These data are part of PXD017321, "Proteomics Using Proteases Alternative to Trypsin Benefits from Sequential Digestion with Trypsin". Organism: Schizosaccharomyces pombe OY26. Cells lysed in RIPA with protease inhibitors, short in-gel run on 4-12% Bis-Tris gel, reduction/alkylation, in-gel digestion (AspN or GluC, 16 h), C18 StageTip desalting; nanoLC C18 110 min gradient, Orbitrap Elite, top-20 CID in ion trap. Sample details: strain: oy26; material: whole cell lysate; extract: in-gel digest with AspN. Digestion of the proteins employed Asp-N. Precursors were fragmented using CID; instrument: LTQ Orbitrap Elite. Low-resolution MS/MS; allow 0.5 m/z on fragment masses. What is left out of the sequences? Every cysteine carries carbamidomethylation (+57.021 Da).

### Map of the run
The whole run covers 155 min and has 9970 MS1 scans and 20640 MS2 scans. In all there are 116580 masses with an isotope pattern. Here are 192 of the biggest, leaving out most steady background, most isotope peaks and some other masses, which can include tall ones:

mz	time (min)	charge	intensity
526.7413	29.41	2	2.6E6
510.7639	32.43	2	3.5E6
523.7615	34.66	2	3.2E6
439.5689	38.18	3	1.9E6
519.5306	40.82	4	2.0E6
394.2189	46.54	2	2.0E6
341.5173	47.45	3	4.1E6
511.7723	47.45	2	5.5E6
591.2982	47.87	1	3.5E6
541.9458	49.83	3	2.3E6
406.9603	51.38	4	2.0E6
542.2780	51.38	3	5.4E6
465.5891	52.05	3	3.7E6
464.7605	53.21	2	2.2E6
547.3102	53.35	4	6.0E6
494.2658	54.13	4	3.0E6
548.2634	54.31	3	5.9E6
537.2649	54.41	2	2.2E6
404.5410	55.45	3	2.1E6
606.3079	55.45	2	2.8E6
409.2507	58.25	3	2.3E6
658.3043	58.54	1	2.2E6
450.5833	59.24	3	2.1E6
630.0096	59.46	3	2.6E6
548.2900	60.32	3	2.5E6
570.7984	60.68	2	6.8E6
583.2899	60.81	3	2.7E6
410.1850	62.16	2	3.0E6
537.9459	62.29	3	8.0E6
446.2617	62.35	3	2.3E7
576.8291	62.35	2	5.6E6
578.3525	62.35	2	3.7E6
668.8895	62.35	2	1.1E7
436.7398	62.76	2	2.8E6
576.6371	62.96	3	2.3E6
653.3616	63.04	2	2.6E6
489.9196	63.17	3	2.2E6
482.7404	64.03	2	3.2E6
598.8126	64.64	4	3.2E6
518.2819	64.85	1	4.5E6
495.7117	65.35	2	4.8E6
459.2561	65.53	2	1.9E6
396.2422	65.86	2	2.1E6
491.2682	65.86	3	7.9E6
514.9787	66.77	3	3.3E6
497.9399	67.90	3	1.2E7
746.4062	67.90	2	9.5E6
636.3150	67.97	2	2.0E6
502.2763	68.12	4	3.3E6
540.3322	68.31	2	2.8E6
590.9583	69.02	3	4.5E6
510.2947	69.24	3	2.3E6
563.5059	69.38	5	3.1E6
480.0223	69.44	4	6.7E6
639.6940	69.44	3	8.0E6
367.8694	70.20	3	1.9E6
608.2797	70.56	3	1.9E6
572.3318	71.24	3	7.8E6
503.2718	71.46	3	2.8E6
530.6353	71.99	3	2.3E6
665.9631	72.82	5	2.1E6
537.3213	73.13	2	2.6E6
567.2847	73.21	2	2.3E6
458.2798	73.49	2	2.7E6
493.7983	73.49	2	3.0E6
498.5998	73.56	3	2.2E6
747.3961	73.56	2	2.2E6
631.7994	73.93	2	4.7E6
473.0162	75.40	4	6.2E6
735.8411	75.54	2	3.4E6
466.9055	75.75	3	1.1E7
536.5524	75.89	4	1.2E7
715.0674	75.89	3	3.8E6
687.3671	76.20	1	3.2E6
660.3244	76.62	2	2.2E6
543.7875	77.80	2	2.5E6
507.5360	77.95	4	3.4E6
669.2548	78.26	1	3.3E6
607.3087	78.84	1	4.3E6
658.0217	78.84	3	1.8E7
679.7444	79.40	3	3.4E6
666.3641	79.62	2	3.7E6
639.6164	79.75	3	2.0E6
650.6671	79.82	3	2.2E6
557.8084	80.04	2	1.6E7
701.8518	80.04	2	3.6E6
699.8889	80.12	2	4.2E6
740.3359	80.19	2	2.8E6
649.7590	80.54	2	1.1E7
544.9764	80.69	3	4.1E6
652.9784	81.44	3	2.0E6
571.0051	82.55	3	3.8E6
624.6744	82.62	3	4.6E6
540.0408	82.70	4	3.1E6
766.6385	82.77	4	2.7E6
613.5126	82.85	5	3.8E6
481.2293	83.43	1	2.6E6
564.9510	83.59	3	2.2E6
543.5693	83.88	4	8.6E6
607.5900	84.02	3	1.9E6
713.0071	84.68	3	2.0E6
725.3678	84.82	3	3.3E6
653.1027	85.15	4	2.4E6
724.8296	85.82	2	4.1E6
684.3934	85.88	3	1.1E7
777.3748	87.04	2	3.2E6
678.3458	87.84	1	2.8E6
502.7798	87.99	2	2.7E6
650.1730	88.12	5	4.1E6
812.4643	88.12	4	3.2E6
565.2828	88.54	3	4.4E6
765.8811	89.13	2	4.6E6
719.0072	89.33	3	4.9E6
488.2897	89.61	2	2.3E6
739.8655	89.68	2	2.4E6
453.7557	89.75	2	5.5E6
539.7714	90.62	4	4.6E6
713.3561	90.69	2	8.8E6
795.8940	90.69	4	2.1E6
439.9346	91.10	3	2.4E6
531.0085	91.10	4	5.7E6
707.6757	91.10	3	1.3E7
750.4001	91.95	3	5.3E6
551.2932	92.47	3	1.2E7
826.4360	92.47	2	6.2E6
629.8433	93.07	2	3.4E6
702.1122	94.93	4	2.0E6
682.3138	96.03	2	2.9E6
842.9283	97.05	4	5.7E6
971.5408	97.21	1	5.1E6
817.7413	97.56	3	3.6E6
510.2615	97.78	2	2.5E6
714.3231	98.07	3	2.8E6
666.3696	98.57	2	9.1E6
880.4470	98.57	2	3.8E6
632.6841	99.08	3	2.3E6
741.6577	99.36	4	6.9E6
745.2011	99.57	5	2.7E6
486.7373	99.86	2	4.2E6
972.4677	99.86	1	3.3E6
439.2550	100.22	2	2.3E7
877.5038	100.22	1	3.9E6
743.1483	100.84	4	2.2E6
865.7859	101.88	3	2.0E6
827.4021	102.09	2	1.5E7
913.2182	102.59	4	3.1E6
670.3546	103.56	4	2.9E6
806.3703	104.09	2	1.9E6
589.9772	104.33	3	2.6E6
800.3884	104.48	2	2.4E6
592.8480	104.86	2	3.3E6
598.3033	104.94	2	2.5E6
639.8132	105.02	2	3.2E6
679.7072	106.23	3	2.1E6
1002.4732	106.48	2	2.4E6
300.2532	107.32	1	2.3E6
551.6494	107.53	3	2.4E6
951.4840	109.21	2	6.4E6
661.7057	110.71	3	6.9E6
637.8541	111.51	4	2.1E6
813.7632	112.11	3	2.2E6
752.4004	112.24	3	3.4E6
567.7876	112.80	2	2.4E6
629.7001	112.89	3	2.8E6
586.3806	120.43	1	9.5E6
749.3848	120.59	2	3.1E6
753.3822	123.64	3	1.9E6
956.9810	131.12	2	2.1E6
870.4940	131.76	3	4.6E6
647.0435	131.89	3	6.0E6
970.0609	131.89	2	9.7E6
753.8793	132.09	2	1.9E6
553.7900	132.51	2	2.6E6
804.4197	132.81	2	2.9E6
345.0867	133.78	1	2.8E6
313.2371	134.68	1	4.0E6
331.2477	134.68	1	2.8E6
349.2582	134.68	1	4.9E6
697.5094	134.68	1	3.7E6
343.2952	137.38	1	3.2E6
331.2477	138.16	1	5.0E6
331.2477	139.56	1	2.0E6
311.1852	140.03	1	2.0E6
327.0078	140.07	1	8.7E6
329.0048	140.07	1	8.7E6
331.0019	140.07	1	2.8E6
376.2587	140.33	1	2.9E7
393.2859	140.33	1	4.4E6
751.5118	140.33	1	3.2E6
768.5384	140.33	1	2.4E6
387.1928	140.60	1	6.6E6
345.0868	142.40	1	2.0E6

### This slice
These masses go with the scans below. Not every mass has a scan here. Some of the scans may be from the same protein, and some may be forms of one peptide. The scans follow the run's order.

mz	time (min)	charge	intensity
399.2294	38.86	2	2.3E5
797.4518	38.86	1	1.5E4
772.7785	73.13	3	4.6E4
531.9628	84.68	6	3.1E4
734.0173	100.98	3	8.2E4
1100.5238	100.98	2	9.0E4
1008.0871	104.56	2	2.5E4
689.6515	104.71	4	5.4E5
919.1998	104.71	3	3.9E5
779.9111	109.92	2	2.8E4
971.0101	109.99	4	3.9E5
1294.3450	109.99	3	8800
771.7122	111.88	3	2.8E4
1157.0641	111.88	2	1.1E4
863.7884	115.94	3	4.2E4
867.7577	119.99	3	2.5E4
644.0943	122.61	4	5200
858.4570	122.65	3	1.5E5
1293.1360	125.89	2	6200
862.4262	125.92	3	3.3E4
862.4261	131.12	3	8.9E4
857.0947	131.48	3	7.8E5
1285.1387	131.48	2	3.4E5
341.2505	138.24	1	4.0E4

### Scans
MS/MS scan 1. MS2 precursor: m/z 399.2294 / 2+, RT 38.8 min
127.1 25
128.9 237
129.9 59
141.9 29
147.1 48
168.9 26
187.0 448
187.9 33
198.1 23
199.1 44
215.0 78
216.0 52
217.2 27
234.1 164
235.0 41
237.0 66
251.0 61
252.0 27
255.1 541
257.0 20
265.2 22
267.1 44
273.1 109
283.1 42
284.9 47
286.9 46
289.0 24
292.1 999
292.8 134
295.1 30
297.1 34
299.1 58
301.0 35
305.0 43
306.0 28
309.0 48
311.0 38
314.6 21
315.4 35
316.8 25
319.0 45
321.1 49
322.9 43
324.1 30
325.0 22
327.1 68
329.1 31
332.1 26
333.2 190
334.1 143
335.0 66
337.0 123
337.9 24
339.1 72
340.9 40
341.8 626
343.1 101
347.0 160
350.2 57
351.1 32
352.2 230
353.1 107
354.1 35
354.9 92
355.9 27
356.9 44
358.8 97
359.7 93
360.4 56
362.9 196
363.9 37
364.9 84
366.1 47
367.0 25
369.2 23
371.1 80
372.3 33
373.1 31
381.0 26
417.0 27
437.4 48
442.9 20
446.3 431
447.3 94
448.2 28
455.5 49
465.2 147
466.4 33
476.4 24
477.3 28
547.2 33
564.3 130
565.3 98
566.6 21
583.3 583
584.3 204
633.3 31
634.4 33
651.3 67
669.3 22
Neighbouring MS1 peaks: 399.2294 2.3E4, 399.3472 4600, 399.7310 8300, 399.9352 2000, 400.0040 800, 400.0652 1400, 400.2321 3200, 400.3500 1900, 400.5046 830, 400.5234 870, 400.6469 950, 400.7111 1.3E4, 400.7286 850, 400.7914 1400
Peak annotations: {"147.1": "y1", "187.0": "a2", "215.0": "b2", "234.1": "y2", "292.1": "y5^2", "333.2": "y3", "341.8": "y6^2", "352.2": "b3", "446.3": "y4", "447.3": "y4 13C", "465.2": "b4", "466.4": "b4 13C", "564.3": "b5", "583.3": "y5", "584.3": "y5 13C", "633.3": "b6-H2O", "651.3": "b6"}
Likeliest peptide: DVHLVSK
Confidence: near certain, 99%
From: Large ribosomal subunit protein uL10 (rpp0, O74864)

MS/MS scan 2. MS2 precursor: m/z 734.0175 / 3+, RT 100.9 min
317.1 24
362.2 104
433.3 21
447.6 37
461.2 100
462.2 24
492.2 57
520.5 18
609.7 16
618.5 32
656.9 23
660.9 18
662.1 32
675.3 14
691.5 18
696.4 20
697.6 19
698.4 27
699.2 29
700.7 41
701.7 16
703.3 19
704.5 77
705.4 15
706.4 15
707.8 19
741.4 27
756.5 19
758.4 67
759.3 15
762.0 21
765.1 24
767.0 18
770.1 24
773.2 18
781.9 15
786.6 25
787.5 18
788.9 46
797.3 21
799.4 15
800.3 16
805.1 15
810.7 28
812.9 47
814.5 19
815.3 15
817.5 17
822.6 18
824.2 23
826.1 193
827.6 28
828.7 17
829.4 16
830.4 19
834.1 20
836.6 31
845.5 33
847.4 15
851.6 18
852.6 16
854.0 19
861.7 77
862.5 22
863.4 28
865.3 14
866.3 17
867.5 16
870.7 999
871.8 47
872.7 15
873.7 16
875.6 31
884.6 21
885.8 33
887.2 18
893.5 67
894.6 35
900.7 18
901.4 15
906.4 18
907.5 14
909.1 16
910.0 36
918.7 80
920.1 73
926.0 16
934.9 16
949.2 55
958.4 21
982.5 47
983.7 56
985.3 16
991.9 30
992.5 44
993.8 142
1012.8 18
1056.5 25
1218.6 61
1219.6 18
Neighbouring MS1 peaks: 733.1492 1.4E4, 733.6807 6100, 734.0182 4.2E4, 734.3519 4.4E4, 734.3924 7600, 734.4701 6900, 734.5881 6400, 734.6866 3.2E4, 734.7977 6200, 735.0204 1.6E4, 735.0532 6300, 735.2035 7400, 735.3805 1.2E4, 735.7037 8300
Peak annotations: {"362.2": "b3", "433.3": "a4", "461.2": "b4", "462.2": "b4 13C", "786.6": "y15^2", "870.7": "y17^2", "918.7": "b18^2", "920.1": "y18^2", "958.4": "b10", "982.5": "y9", "993.8": "y19^2", "1218.6": "b12", "1219.6": "b12 13C"}
Likeliest peptide: DVFVPAGNTGMEPGKTSFFQA
Confidence: near certain, 99%
From: Large ribosomal subunit protein uL10 (rpp0, O74864)

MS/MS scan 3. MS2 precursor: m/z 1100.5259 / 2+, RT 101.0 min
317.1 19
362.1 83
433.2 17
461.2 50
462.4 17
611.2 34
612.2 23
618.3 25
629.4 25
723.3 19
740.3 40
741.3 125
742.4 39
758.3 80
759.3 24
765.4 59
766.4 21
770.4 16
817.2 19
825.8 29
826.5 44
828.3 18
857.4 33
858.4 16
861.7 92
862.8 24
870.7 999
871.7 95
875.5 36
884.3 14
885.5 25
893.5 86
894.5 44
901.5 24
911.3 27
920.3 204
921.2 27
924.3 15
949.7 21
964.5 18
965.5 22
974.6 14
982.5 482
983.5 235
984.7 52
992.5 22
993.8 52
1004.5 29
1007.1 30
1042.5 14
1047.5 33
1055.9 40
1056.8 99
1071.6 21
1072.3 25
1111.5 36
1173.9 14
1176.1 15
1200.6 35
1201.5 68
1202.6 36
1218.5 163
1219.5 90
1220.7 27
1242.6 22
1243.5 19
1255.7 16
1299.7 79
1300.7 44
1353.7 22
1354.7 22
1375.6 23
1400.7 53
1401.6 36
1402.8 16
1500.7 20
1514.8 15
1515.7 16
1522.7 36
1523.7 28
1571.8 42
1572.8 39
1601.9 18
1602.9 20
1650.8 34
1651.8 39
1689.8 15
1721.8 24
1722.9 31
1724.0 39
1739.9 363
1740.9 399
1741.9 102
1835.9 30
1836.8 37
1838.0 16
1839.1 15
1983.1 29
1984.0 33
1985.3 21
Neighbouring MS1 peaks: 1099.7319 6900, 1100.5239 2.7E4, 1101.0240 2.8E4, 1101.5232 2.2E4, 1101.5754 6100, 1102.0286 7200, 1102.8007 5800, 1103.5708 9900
The same neutral mass as scan 2, at another charge and at about the same time. Recurring here: that scan's b3, b4, b12, y9, y17^2 and y18^2.
Peak annotations: {"362.1": "b3", "461.2": "b4", "462.4": "b4 13C", "611.2": "b6-H2O", "629.4": "b6", "758.3": "y14^2", "870.7": "y17^2", "885.5": "y8", "901.5": "b9", "920.3": "y18^2", "965.5": "y9-NH3", "982.5": "y9", "983.5": "y9 13C", "1071.6": "b11-H2O", "1111.5": "y10", "1200.6": "b12-H2O", "1201.5": "b12-NH3", "1202.6": "b12-NH3 13C", "1218.5": "b12", "1219.5": "b12 13C", "1242.6": "y11", "1243.5": "y11 13C", "1299.7": "y12", "1300.7": "y12 13C", "1400.7": "y13", "1401.6": "y13 13C", "1500.7": "b15", "1571.8": "y15", "1572.8": "y15 13C", "1721.8": "y17-H2O", "1739.9": "y17", "1740.9": "y17 13C", "1835.9": "b18", "1836.8": "b18 13C"}
Likeliest peptide: DVFVPAGNTGMEPGKTSFFQA
Confidence: near certain, 99%
From: Large ribosomal subunit protein uL10 (rpp0, O74864)

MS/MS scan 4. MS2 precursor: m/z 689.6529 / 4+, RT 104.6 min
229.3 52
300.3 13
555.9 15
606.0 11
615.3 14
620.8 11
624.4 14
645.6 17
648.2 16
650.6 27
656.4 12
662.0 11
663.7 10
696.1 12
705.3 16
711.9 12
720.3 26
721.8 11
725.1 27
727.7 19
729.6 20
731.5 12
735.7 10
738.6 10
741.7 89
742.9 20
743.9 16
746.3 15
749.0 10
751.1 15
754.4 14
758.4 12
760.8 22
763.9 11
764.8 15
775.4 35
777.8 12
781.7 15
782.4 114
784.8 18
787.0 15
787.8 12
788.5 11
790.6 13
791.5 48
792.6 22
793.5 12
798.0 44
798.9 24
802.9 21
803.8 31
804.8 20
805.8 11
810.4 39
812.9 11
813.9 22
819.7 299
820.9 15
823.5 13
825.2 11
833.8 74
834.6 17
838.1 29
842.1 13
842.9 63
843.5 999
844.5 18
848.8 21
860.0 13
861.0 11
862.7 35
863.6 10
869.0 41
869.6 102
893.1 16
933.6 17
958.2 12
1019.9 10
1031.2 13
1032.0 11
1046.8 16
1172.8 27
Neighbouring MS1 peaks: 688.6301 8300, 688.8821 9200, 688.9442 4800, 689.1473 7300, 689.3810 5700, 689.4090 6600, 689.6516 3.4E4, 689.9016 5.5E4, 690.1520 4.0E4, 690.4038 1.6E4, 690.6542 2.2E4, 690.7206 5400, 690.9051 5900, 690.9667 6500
Peak annotations: {"741.7": "b13^2 or b6", "798.0": "b14^2", "819.7": "b23^3", "843.5": "y24^3 or b24^3"}
Likeliest peptide: DLKEVRETIIANVIAAPARPNAIAPL
Confidence: near certain, 98%
From: Large ribosomal subunit protein uL10 (rpp0, O74864)

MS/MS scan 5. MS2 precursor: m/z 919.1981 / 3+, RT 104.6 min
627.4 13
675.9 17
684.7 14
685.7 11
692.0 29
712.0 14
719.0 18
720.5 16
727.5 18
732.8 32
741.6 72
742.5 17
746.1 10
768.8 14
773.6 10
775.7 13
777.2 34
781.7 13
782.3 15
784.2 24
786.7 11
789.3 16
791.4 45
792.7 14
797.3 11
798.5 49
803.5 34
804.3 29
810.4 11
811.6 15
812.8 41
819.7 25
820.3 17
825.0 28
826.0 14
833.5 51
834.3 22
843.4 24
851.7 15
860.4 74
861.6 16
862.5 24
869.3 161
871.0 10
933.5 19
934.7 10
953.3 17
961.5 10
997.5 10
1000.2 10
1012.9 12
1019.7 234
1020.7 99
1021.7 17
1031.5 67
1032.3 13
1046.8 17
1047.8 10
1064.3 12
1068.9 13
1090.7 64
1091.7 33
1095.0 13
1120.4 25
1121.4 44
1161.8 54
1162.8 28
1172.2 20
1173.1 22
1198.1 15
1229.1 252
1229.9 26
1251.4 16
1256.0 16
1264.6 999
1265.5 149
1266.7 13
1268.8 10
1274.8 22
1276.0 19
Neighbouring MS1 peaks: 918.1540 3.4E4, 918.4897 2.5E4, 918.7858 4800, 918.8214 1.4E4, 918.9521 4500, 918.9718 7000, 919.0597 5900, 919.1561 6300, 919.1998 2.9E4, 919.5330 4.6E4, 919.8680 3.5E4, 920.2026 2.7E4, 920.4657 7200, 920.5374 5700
Peak annotations: {"692.0": "b12^2", "869.3": "b16^2", "1019.7": "y10", "1020.7": "y10 13C", "1031.5": "b19^2", "1090.7": "y11", "1091.7": "y11 13C", "1161.8": "y12", "1162.8": "y12 13C", "1229.1": "b23^2", "1264.6": "y24^2 or b24^2", "1274.8": "y13"}
Likeliest peptide: DLKEVRETIIANVIAAPARPNAIAPL
Confidence: near certain, 99%
From: Large ribosomal subunit protein uL10 (rpp0, O74864)

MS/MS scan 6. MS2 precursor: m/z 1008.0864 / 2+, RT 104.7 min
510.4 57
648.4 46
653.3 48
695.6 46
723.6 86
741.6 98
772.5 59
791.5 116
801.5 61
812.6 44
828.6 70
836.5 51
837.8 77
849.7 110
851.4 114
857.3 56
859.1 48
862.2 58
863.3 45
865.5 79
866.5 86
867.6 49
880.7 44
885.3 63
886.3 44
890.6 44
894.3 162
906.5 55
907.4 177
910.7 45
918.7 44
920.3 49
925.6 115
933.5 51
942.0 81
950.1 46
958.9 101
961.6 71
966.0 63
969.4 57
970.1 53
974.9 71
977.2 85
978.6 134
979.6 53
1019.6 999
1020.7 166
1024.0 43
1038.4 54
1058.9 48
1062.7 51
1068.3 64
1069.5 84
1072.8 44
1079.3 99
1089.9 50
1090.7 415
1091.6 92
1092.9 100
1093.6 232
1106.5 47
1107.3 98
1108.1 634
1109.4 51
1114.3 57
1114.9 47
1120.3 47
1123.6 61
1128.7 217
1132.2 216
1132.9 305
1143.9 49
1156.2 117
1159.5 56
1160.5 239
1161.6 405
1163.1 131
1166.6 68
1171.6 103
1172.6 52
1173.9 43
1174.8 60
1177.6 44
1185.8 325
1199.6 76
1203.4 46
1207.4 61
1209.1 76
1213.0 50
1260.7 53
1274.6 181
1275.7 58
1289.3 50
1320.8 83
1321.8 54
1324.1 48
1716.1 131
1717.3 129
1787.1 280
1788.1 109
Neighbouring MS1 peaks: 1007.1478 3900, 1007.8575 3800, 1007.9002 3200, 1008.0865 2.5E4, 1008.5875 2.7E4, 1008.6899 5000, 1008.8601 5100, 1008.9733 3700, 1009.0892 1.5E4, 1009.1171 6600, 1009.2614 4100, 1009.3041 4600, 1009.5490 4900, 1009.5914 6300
Relative to scan 5, this peptide measures about 740.41 Da lighter. Recurring here: scan 5's y10, y11, y12 and y13.
Peak annotations: {"723.6": "b7-H2O", "741.6": "b7", "851.4": "y8", "894.3": "b18^2", "907.4": "b9-H2O", "925.6": "b9", "978.6": "b10-H2O", "1019.6": "y10", "1020.7": "y10 13C", "1090.7": "y11", "1091.6": "y11 13C", "1093.6": "b11", "1161.6": "y12", "1274.6": "y13", "1275.7": "y13 13C", "1320.8": "b13", "1321.8": "b13 13C", "1716.1": "b17", "1787.1": "b18", "1788.1": "b18 13C"}
Likeliest peptide: ETIIANVIAAPARPNAIAPL
Confidence: near certain, 99%
From: Large ribosomal subunit protein uL10 (rpp0, O74864)

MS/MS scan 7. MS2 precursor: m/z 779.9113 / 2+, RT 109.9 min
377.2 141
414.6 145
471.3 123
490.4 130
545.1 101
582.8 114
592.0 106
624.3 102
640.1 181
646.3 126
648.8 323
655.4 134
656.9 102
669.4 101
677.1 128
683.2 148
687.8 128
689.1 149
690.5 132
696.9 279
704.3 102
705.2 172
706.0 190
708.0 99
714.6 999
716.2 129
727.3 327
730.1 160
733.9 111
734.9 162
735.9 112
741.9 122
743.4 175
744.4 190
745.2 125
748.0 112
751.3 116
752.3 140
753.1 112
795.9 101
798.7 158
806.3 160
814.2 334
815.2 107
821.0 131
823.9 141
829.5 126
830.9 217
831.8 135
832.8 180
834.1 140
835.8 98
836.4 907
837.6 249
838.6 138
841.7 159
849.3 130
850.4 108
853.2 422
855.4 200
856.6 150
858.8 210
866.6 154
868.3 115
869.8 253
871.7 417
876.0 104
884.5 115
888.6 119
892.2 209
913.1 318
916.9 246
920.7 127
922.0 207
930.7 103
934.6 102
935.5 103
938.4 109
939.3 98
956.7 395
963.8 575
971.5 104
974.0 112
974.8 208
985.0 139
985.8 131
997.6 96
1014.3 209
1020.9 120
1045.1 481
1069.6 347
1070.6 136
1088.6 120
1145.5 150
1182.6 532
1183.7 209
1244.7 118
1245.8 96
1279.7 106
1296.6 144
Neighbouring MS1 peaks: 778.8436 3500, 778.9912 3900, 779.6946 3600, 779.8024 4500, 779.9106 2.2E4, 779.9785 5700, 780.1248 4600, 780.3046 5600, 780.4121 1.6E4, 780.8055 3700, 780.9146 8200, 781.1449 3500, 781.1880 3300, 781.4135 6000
Peak annotations: {"377.2": "y3", "471.3": "b5", "490.4": "y4", "648.8": "b13^2", "655.4": "b7", "704.3": "y6", "714.6": "b14^2", "855.4": "b9", "956.7": "b10", "1069.6": "b11", "1070.6": "b11 13C", "1088.6": "y10", "1145.5": "y11", "1182.6": "b12", "1183.7": "b12 13C", "1244.7": "y12", "1245.8": "y12 13C", "1279.7": "b13-NH3", "1296.6": "b13"}
Likeliest peptide: DAKVGPSEATLLNML
Confidence: near certain, 99%
From: Large ribosomal subunit protein uL10 (rpp0, O74864)

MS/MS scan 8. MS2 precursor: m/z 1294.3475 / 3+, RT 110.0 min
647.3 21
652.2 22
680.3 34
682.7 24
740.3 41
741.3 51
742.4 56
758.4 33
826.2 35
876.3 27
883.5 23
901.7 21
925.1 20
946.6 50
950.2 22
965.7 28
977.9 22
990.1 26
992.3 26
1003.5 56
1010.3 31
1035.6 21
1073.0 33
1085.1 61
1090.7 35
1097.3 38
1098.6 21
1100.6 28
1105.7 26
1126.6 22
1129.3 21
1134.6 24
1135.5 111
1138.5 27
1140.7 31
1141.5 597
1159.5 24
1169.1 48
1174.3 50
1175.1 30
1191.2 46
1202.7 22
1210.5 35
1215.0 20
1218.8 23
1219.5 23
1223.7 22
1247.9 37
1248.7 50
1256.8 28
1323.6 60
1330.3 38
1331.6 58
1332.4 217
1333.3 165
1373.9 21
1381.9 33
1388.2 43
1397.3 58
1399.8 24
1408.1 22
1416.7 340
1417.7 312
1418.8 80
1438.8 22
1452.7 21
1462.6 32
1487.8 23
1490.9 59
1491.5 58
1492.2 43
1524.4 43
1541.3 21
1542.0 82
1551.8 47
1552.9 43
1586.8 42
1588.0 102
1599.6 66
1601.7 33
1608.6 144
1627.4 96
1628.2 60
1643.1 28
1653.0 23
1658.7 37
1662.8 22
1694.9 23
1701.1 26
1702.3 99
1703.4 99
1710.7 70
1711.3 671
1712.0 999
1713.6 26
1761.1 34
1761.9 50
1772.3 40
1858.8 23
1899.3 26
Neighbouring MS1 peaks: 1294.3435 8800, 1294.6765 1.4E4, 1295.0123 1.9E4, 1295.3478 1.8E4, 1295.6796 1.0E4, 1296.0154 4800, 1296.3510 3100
Peak annotations: {"876.3": "y8", "950.2": "y18^2", "1090.7": "y10", "1140.7": "y21^2", "1191.2": "y22^2", "1332.4": "y25^2 or b26^2", "1416.7": "y13", "1417.7": "y13 13C", "1490.9": "y28^2", "1586.8": "y15", "1601.7": "b16", "1702.3": "y33-NH3^2 or y33-H2O^2", "1711.3": "y33^2"}
Likeliest peptide: DVFVPAGNTGMEPGKTSFFQALGIPTKITRGTIEITS
Confidence: very likely, 90%
From: Large ribosomal subunit protein uL10 (rpp0, O74864)

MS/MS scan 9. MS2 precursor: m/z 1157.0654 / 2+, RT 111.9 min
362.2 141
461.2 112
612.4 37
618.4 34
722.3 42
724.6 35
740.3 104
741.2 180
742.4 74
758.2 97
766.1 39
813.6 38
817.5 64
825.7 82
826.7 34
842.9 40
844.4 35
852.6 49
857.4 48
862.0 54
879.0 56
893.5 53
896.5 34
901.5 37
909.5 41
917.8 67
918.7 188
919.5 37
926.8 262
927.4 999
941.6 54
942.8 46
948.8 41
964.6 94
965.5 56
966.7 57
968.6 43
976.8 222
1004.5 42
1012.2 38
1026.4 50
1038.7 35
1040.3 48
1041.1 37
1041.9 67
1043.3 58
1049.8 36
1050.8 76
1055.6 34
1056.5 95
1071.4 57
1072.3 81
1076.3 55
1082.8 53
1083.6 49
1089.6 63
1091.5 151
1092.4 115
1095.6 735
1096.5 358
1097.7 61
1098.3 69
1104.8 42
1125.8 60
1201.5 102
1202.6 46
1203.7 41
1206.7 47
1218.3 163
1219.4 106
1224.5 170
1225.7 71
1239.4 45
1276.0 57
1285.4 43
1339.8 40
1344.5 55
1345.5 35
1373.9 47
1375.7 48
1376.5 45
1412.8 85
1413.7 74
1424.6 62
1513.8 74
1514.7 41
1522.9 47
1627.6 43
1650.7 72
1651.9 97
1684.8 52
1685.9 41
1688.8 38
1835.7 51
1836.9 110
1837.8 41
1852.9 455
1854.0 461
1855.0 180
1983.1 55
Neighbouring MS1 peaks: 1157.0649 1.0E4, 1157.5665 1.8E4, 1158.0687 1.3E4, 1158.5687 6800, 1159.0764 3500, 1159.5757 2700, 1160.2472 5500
Relative to scan 3, this peptide measures about 113.08 Da heavier. The peaks in common include scan 3's b3, b4, b9 and b12. Shifted by that mass: that scan's y9 to 1095.6 (y10 here), y10 to 1224.5 (y11 here), y12 to 1412.8 (y13 here), y13 to 1513.8 (y14 here), y15 to 1684.8 (y16 here).
Peak annotations: {"362.2": "b3", "461.2": "b4", "842.9": "y16^2", "901.5": "b9", "927.4": "y18^2", "976.8": "y19^2", "1056.5": "b20^2", "1071.4": "b11-H2O", "1072.3": "b11-NH3", "1089.6": "b11", "1091.5": "b21^2", "1095.6": "y10", "1096.5": "y10 13C", "1201.5": "b12-NH3", "1202.6": "b12-NH3 13C", "1206.7": "y11-H2O", "1218.3": "b12", "1219.4": "b12 13C", "1224.5": "y11", "1412.8": "y13", "1413.7": "y13 13C", "1513.8": "y14", "1514.7": "y14 13C", "1684.8": "y16", "1685.9": "y16 13C", "1688.8": "b17", "1852.9": "y18", "1854.0": "y18 13C", "1983.1": "b19"}
Likeliest peptide: DVFVPAGNTGMEPGKTSFFQAL
Confidence: near certain, 99%
From: Large ribosomal subunit protein uL10 (rpp0, O74864)

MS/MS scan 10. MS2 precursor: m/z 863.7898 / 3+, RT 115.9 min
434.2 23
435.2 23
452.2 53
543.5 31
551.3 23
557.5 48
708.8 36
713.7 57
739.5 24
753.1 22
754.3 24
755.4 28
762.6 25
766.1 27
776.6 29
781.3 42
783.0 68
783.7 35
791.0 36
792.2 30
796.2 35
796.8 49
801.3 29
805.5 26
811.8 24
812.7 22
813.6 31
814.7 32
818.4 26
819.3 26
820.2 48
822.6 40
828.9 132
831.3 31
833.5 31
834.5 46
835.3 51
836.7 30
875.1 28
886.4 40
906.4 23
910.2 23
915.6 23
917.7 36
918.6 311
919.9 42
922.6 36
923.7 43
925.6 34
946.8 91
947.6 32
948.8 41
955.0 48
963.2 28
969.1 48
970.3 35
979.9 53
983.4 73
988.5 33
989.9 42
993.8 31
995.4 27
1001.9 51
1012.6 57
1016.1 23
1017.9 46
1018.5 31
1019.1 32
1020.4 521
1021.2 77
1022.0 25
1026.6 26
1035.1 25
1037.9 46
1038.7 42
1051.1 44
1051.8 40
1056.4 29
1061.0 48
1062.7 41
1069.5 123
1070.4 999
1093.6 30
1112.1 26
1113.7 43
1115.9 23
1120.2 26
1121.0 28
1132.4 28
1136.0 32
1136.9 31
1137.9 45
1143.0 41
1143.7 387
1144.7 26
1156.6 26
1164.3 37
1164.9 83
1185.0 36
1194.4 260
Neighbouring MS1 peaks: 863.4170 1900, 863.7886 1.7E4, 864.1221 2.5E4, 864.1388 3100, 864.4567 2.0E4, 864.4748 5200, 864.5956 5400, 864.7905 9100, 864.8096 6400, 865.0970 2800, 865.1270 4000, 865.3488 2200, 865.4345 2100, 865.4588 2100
Peak annotations: {"452.2": "y4", "551.3": "y5", "755.4": "y7", "946.8": "b17^2", "1020.4": "b18^2", "1069.5": "b19^2"}
Likeliest peptide: DM[+15.9949]PELERLLPVVRGNVGFVFTNA
Confidence: near certain, 99%
From: Large ribosomal subunit protein uL10 (rpp0, O74864)

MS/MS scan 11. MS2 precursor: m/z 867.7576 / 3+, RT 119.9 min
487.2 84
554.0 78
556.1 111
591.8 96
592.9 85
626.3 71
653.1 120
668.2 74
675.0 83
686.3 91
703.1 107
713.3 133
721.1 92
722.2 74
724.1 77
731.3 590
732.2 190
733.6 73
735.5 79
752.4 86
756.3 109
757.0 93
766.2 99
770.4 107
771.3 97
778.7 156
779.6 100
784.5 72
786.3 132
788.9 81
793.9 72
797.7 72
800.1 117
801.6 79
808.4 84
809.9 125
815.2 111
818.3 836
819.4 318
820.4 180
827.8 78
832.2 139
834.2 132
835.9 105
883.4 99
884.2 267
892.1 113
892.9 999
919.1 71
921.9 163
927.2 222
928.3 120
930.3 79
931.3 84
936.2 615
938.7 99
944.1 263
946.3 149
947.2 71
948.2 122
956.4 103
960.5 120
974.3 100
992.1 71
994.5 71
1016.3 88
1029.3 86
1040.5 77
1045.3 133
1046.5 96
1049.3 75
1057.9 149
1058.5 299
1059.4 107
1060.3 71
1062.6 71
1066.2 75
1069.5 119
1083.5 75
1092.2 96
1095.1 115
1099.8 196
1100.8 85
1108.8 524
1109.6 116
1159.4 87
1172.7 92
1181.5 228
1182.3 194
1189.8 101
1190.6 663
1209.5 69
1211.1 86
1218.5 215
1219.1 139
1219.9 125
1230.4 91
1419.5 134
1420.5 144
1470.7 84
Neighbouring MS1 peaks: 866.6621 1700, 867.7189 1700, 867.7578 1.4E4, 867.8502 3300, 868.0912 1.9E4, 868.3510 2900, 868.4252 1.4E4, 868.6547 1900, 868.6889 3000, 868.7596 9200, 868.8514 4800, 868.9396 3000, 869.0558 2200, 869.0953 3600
Compared with scan 7, the neutral mass is about 1042.44 Da heavier. Shared peaks include scan 7's b10 and b11. Moved by the same mass: that scan's y3 to 1419.5 (y12 here).
Peak annotations: {"487.2": "y4", "591.8": "b12^2", "713.3": "y6-H2O or b14-H2O^2", "731.3": "y6", "732.2": "y6 13C", "784.5": "b8", "818.3": "y7", "819.4": "y7 13C", "835.9": "b16^2", "892.9": "b17^2", "931.3": "y8", "936.2": "b18^2", "956.4": "b10", "1045.3": "y9", "1057.9": "b20^2", "1069.5": "b11", "1108.8": "b21^2", "1190.6": "b22^2", "1218.5": "b23^2", "1419.5": "y12", "1420.5": "y12 13C"}
Likeliest peptide: DAKVGPSEATLLNM[+15.9949]LNISPFTYGM[+15.9949]
Confidence: near certain, 99%
From: Large ribosomal subunit protein uL10 (rpp0, O74864)

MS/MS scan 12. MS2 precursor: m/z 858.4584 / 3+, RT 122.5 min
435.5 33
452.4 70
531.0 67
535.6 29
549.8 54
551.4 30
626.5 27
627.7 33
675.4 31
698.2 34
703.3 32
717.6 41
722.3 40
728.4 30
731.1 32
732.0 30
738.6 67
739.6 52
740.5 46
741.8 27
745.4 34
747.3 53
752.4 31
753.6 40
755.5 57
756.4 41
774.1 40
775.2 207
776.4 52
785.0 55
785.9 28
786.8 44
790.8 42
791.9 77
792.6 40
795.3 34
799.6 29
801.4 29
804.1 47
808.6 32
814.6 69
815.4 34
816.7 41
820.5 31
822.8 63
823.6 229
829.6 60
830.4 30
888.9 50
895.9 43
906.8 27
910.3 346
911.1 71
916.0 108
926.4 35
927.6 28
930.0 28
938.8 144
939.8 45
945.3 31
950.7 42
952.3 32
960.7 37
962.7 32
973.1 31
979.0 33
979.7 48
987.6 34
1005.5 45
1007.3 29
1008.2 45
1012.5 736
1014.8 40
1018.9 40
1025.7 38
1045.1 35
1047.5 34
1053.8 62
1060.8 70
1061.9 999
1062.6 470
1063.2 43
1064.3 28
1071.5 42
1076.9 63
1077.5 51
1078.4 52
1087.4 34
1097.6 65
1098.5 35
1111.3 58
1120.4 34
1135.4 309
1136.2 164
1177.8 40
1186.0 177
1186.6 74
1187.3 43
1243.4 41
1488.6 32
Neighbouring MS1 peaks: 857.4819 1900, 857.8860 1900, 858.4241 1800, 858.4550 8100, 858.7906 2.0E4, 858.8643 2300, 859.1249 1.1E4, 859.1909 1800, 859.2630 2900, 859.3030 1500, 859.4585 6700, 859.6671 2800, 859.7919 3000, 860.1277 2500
Compared with scan 10, the neutral mass is about 15.99 Da lighter. The peaks in common include that scan's y4, y5 and y7. Shifted by that mass, divided by the ion's charge: that scan's b17^2 to 938.8, b18^2 to 1012.5, b19^2 to 1061.9.
Peak annotations: {"452.4": "y4", "551.4": "y5", "755.5": "y7", "775.2": "b13^2", "910.3": "b16^2", "938.8": "b17^2", "1012.5": "b18^2", "1025.7": "y10", "1061.9": "b19^2", "1097.6": "b9", "1098.5": "b9 13C", "1135.4": "b20^2", "1186.0": "b21^2"}
Likeliest peptide: DMPELERLLPVVRGNVGFVFTNA
Confidence: very likely, 90%
From: Large ribosomal subunit protein uL10 (rpp0, O74864)

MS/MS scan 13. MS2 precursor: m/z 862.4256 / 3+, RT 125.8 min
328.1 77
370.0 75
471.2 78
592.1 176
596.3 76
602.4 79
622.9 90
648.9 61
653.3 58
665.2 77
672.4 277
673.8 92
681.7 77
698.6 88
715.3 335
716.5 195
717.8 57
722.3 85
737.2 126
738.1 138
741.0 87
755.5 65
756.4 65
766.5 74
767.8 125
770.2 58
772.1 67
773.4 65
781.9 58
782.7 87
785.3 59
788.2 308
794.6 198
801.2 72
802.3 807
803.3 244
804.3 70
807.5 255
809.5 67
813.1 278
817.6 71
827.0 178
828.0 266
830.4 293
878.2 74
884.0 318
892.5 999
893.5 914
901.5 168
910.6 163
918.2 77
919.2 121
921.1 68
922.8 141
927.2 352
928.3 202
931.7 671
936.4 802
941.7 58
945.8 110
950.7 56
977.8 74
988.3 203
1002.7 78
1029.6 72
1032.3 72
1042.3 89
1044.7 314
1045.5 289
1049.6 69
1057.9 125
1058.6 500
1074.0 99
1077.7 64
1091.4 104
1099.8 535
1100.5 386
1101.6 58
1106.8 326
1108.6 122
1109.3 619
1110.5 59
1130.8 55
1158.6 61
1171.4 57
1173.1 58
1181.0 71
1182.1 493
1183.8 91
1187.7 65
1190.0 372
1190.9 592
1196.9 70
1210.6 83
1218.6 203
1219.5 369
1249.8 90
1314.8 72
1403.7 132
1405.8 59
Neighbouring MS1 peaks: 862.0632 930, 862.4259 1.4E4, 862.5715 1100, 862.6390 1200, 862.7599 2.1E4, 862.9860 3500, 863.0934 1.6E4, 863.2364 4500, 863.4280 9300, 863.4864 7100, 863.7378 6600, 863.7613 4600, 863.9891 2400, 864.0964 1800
Against scan 11, the neutral mass is about 16.00 Da lighter. Shared peaks include scan 11's b12^2, b17^2, b18^2, b20^2, b21^2 and b23^2. Moved by the same mass: that scan's y6 to 715.3, y7 to 802.3, y9 to 1029.6, y12 to 1403.7.
Peak annotations: {"592.1": "b12^2", "648.9": "b13^2", "715.3": "y6", "716.5": "y6 13C", "722.3": "b14^2", "802.3": "y7", "803.3": "y7 13C", "827.0": "b16-H2O^2", "892.5": "b17^2", "927.2": "b18-H2O^2", "936.4": "b18^2", "1029.6": "y9", "1057.9": "b20^2", "1108.6": "b21^2", "1190.0": "b22^2", "1218.6": "b23^2", "1403.7": "y12"}
Likeliest peptide: DAKVGPSEATLLNM[+15.9949]LNISPFTYGM
Confidence: near certain, 99%
From: Large ribosomal subunit protein uL10 (rpp0, O74864)

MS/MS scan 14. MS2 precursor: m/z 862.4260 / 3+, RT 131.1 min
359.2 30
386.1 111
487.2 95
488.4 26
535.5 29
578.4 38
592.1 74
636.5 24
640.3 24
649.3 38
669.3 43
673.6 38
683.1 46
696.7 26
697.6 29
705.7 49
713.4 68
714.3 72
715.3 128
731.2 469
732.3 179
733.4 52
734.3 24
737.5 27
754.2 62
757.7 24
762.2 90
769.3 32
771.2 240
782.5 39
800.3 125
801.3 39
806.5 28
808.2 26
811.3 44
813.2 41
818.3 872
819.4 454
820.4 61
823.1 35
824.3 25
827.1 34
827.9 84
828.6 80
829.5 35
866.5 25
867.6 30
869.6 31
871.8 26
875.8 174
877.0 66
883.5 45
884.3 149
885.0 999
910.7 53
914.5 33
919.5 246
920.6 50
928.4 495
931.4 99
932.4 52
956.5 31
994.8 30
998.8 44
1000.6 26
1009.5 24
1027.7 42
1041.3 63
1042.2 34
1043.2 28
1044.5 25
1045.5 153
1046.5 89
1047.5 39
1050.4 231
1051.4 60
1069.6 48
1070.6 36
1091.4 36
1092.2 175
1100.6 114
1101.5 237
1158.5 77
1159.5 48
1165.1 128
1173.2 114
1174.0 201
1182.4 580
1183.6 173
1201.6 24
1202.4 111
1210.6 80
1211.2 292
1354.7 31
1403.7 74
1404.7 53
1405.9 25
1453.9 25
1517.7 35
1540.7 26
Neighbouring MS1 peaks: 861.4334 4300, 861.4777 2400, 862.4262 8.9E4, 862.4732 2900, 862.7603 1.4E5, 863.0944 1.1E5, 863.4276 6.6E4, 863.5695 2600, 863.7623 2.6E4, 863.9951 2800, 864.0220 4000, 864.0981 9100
Relative to scan 11, this peptide measures about 15.99 Da lighter. Recurring here: scan 11's b10, b11, y4, y6, y7, y8 and y9. Shifted by that mass, divided by the ion's charge: scan 11's b16^2 to 827.9, b18^2 to 928.4, b20^2 to 1050.4, b21^2 to 1100.6, b22^2 to 1182.4.
Peak annotations: {"386.1": "y3", "487.2": "y4", "488.4": "y4 13C", "731.2": "y6", "732.3": "y6 13C", "771.2": "b15^2", "800.3": "y7-H2O", "801.3": "y7-H2O 13C", "818.3": "y7", "819.4": "y7 13C", "827.9": "b16^2", "884.3": "b17^2", "928.4": "b18^2", "931.4": "y8", "932.4": "y8 13C", "956.5": "b10", "1045.5": "y9", "1046.5": "y9 13C", "1050.4": "b20^2", "1069.6": "b11", "1070.6": "b11 13C", "1100.6": "b21^2", "1158.5": "y10", "1159.5": "y10 13C", "1173.2": "b22-H2O^2", "1182.4": "b22^2", "1210.6": "b23^2", "1403.7": "y12", "1404.7": "y12 13C", "1540.7": "b15"}
Likeliest peptide: DAKVGPSEATLLNMLNISPFTYGM[+15.9949]
Confidence: near certain, 99%
From: Large ribosomal subunit protein uL10 (rpp0, O74864)

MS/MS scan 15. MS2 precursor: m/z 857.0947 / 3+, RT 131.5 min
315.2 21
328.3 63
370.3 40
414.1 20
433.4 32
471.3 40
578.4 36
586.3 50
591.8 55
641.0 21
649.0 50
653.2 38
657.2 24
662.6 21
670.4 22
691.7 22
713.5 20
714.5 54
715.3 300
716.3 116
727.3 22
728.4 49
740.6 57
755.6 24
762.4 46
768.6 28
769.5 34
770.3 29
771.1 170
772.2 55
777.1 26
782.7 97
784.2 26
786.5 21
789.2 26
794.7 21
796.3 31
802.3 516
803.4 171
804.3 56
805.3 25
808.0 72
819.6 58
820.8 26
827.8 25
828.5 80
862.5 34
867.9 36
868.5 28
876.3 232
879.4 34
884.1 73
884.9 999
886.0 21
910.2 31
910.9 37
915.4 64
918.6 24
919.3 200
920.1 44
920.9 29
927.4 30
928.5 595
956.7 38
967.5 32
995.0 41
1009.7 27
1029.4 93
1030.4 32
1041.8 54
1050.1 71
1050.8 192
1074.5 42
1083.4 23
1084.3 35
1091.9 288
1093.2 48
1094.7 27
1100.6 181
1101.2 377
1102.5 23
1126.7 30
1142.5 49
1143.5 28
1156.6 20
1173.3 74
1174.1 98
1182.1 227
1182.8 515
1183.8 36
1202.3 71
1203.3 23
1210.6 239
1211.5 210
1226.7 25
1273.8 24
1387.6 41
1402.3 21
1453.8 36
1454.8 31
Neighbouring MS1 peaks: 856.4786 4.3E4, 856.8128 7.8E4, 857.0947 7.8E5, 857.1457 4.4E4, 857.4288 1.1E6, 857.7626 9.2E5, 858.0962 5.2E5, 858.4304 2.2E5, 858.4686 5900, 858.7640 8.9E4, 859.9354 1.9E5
Against scan 13, this peptide measures about 15.99 Da lighter. Recurring here: scan 13's y6, y7 and y9. Shifted by that mass, divided by the ion's charge: that scan's b17^2 to 884.9, b18^2 to 928.5, b21^2 to 1100.6, b22^2 to 1182.1, b23^2 to 1210.6.
Peak annotations: {"315.2": "b3", "414.1": "b4", "715.3": "y6", "716.3": "y6 13C", "771.1": "b15^2", "802.3": "y7", "803.4": "y7 13C", "884.9": "b17^2", "915.4": "y8", "928.5": "b18^2", "1029.4": "y9", "1030.4": "y9 13C", "1091.9": "b21-H2O^2 or b21-NH3^2", "1100.6": "b21^2", "1142.5": "y10", "1143.5": "y10 13C", "1182.1": "b22^2", "1210.6": "b23^2", "1387.6": "y12"}
Likeliest peptide: DAKVGPSEATLLNMLNISPFTYGM
Confidence: near certain, 99%
From: Large ribosomal subunit protein uL10 (rpp0, O74864)

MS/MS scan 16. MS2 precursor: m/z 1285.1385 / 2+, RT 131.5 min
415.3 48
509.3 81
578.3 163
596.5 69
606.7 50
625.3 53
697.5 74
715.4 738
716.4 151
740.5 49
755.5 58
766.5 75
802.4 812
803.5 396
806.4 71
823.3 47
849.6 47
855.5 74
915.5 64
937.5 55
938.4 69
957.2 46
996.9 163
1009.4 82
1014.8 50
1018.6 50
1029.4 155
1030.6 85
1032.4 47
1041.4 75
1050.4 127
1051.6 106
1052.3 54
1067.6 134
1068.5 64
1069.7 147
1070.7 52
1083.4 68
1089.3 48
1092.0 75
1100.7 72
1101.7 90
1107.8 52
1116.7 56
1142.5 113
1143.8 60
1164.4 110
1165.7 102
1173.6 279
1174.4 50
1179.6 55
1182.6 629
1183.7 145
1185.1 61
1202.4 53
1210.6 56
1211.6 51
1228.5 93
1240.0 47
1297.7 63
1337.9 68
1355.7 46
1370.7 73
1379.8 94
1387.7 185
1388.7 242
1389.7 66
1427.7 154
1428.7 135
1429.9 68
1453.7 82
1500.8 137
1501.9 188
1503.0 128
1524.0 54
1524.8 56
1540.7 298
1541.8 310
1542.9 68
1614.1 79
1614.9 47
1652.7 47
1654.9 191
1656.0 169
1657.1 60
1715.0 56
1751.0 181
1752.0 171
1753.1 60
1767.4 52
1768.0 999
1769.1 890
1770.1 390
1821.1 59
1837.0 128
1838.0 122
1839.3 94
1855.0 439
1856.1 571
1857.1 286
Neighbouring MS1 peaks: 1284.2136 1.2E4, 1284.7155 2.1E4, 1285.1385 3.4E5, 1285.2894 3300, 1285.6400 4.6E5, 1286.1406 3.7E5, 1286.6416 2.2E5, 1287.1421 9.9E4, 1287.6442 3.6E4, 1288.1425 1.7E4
The same neutral mass as scan 15, at another charge and at about the same time. The peaks in common include scan 15's y6, y7, y8, y9, y10 and y12.
Peak annotations: {"715.4": "y6", "716.4": "y6 13C", "766.5": "b8-H2O", "802.4": "y7", "803.5": "y7 13C", "855.5": "b9", "915.5": "y8", "938.4": "b10-H2O", "1029.4": "y9", "1030.6": "y9 13C", "1069.7": "b11", "1070.7": "b11 13C", "1142.5": "y10", "1182.6": "b12", "1183.7": "b12 13C", "1387.7": "y12", "1427.7": "b14", "1428.7": "b14 13C", "1500.8": "y13", "1540.7": "b15", "1541.8": "b15 13C", "1654.9": "b16", "1656.0": "b16 13C", "1751.0": "b17-NH3", "1752.0": "b17-NH3 13C", "1768.0": "b17", "1769.1": "b17 13C", "1837.0": "b18-H2O", "1855.0": "b18", "1856.1": "b18 13C"}
Likeliest peptide: DAKVGPSEATLLNMLNISPFTYGM
Confidence: near certain, 99%
From: Large ribosomal subunit protein uL10 (rpp0, O74864)

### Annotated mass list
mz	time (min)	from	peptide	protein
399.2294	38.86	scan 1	DVHLVSK	rpp0
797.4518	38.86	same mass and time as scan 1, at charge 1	DVHLVSK	rpp0
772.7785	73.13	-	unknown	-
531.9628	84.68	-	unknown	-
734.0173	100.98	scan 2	DVFVPAGNTGMEPGKTSFFQA	rpp0
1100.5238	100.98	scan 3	DVFVPAGNTGMEPGKTSFFQA	rpp0
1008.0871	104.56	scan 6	ETIIANVIAAPARPNAIAPL	rpp0
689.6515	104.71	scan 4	DLKEVRETIIANVIAAPARPNAIAPL	rpp0
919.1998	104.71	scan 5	DLKEVRETIIANVIAAPARPNAIAPL	rpp0
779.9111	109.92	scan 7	DAKVGPSEATLLNML	rpp0
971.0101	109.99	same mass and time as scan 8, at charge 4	DVFVPAGNTGMEPGKTSFFQALGIPTKITRGTIEITS	rpp0
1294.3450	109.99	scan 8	DVFVPAGNTGMEPGKTSFFQALGIPTKITRGTIEITS	rpp0
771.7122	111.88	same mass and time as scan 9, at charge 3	DVFVPAGNTGMEPGKTSFFQAL	rpp0
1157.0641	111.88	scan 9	DVFVPAGNTGMEPGKTSFFQAL	rpp0
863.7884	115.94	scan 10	DM[+15.9949]PELERLLPVVRGNVGFVFTNA	rpp0
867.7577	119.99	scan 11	DAKVGPSEATLLNM[+15.9949]LNISPFTYGM[+15.9949]	rpp0
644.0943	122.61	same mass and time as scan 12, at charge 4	DMPELERLLPVVRGNVGFVFTNA	rpp0
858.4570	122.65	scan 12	DMPELERLLPVVRGNVGFVFTNA	rpp0
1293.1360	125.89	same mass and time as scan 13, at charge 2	DAKVGPSEATLLNM[+15.9949]LNISPFTYGM	rpp0
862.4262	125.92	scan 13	DAKVGPSEATLLNM[+15.9949]LNISPFTYGM	rpp0
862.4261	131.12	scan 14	DAKVGPSEATLLNMLNISPFTYGM[+15.9949]	rpp0
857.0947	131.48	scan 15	DAKVGPSEATLLNMLNISPFTYGM	rpp0
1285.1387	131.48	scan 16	DAKVGPSEATLLNMLNISPFTYGM	rpp0
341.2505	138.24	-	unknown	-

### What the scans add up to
- Scans 1, 2, 3, 4, 5, 6, 7, 8, 9, 10, 11, 12, 13, 14, 15 and 16: 9 peptides of Large ribosomal subunit protein uL10 (rpp0, O74864). These scans cover residues 69-185 of its 312 residues.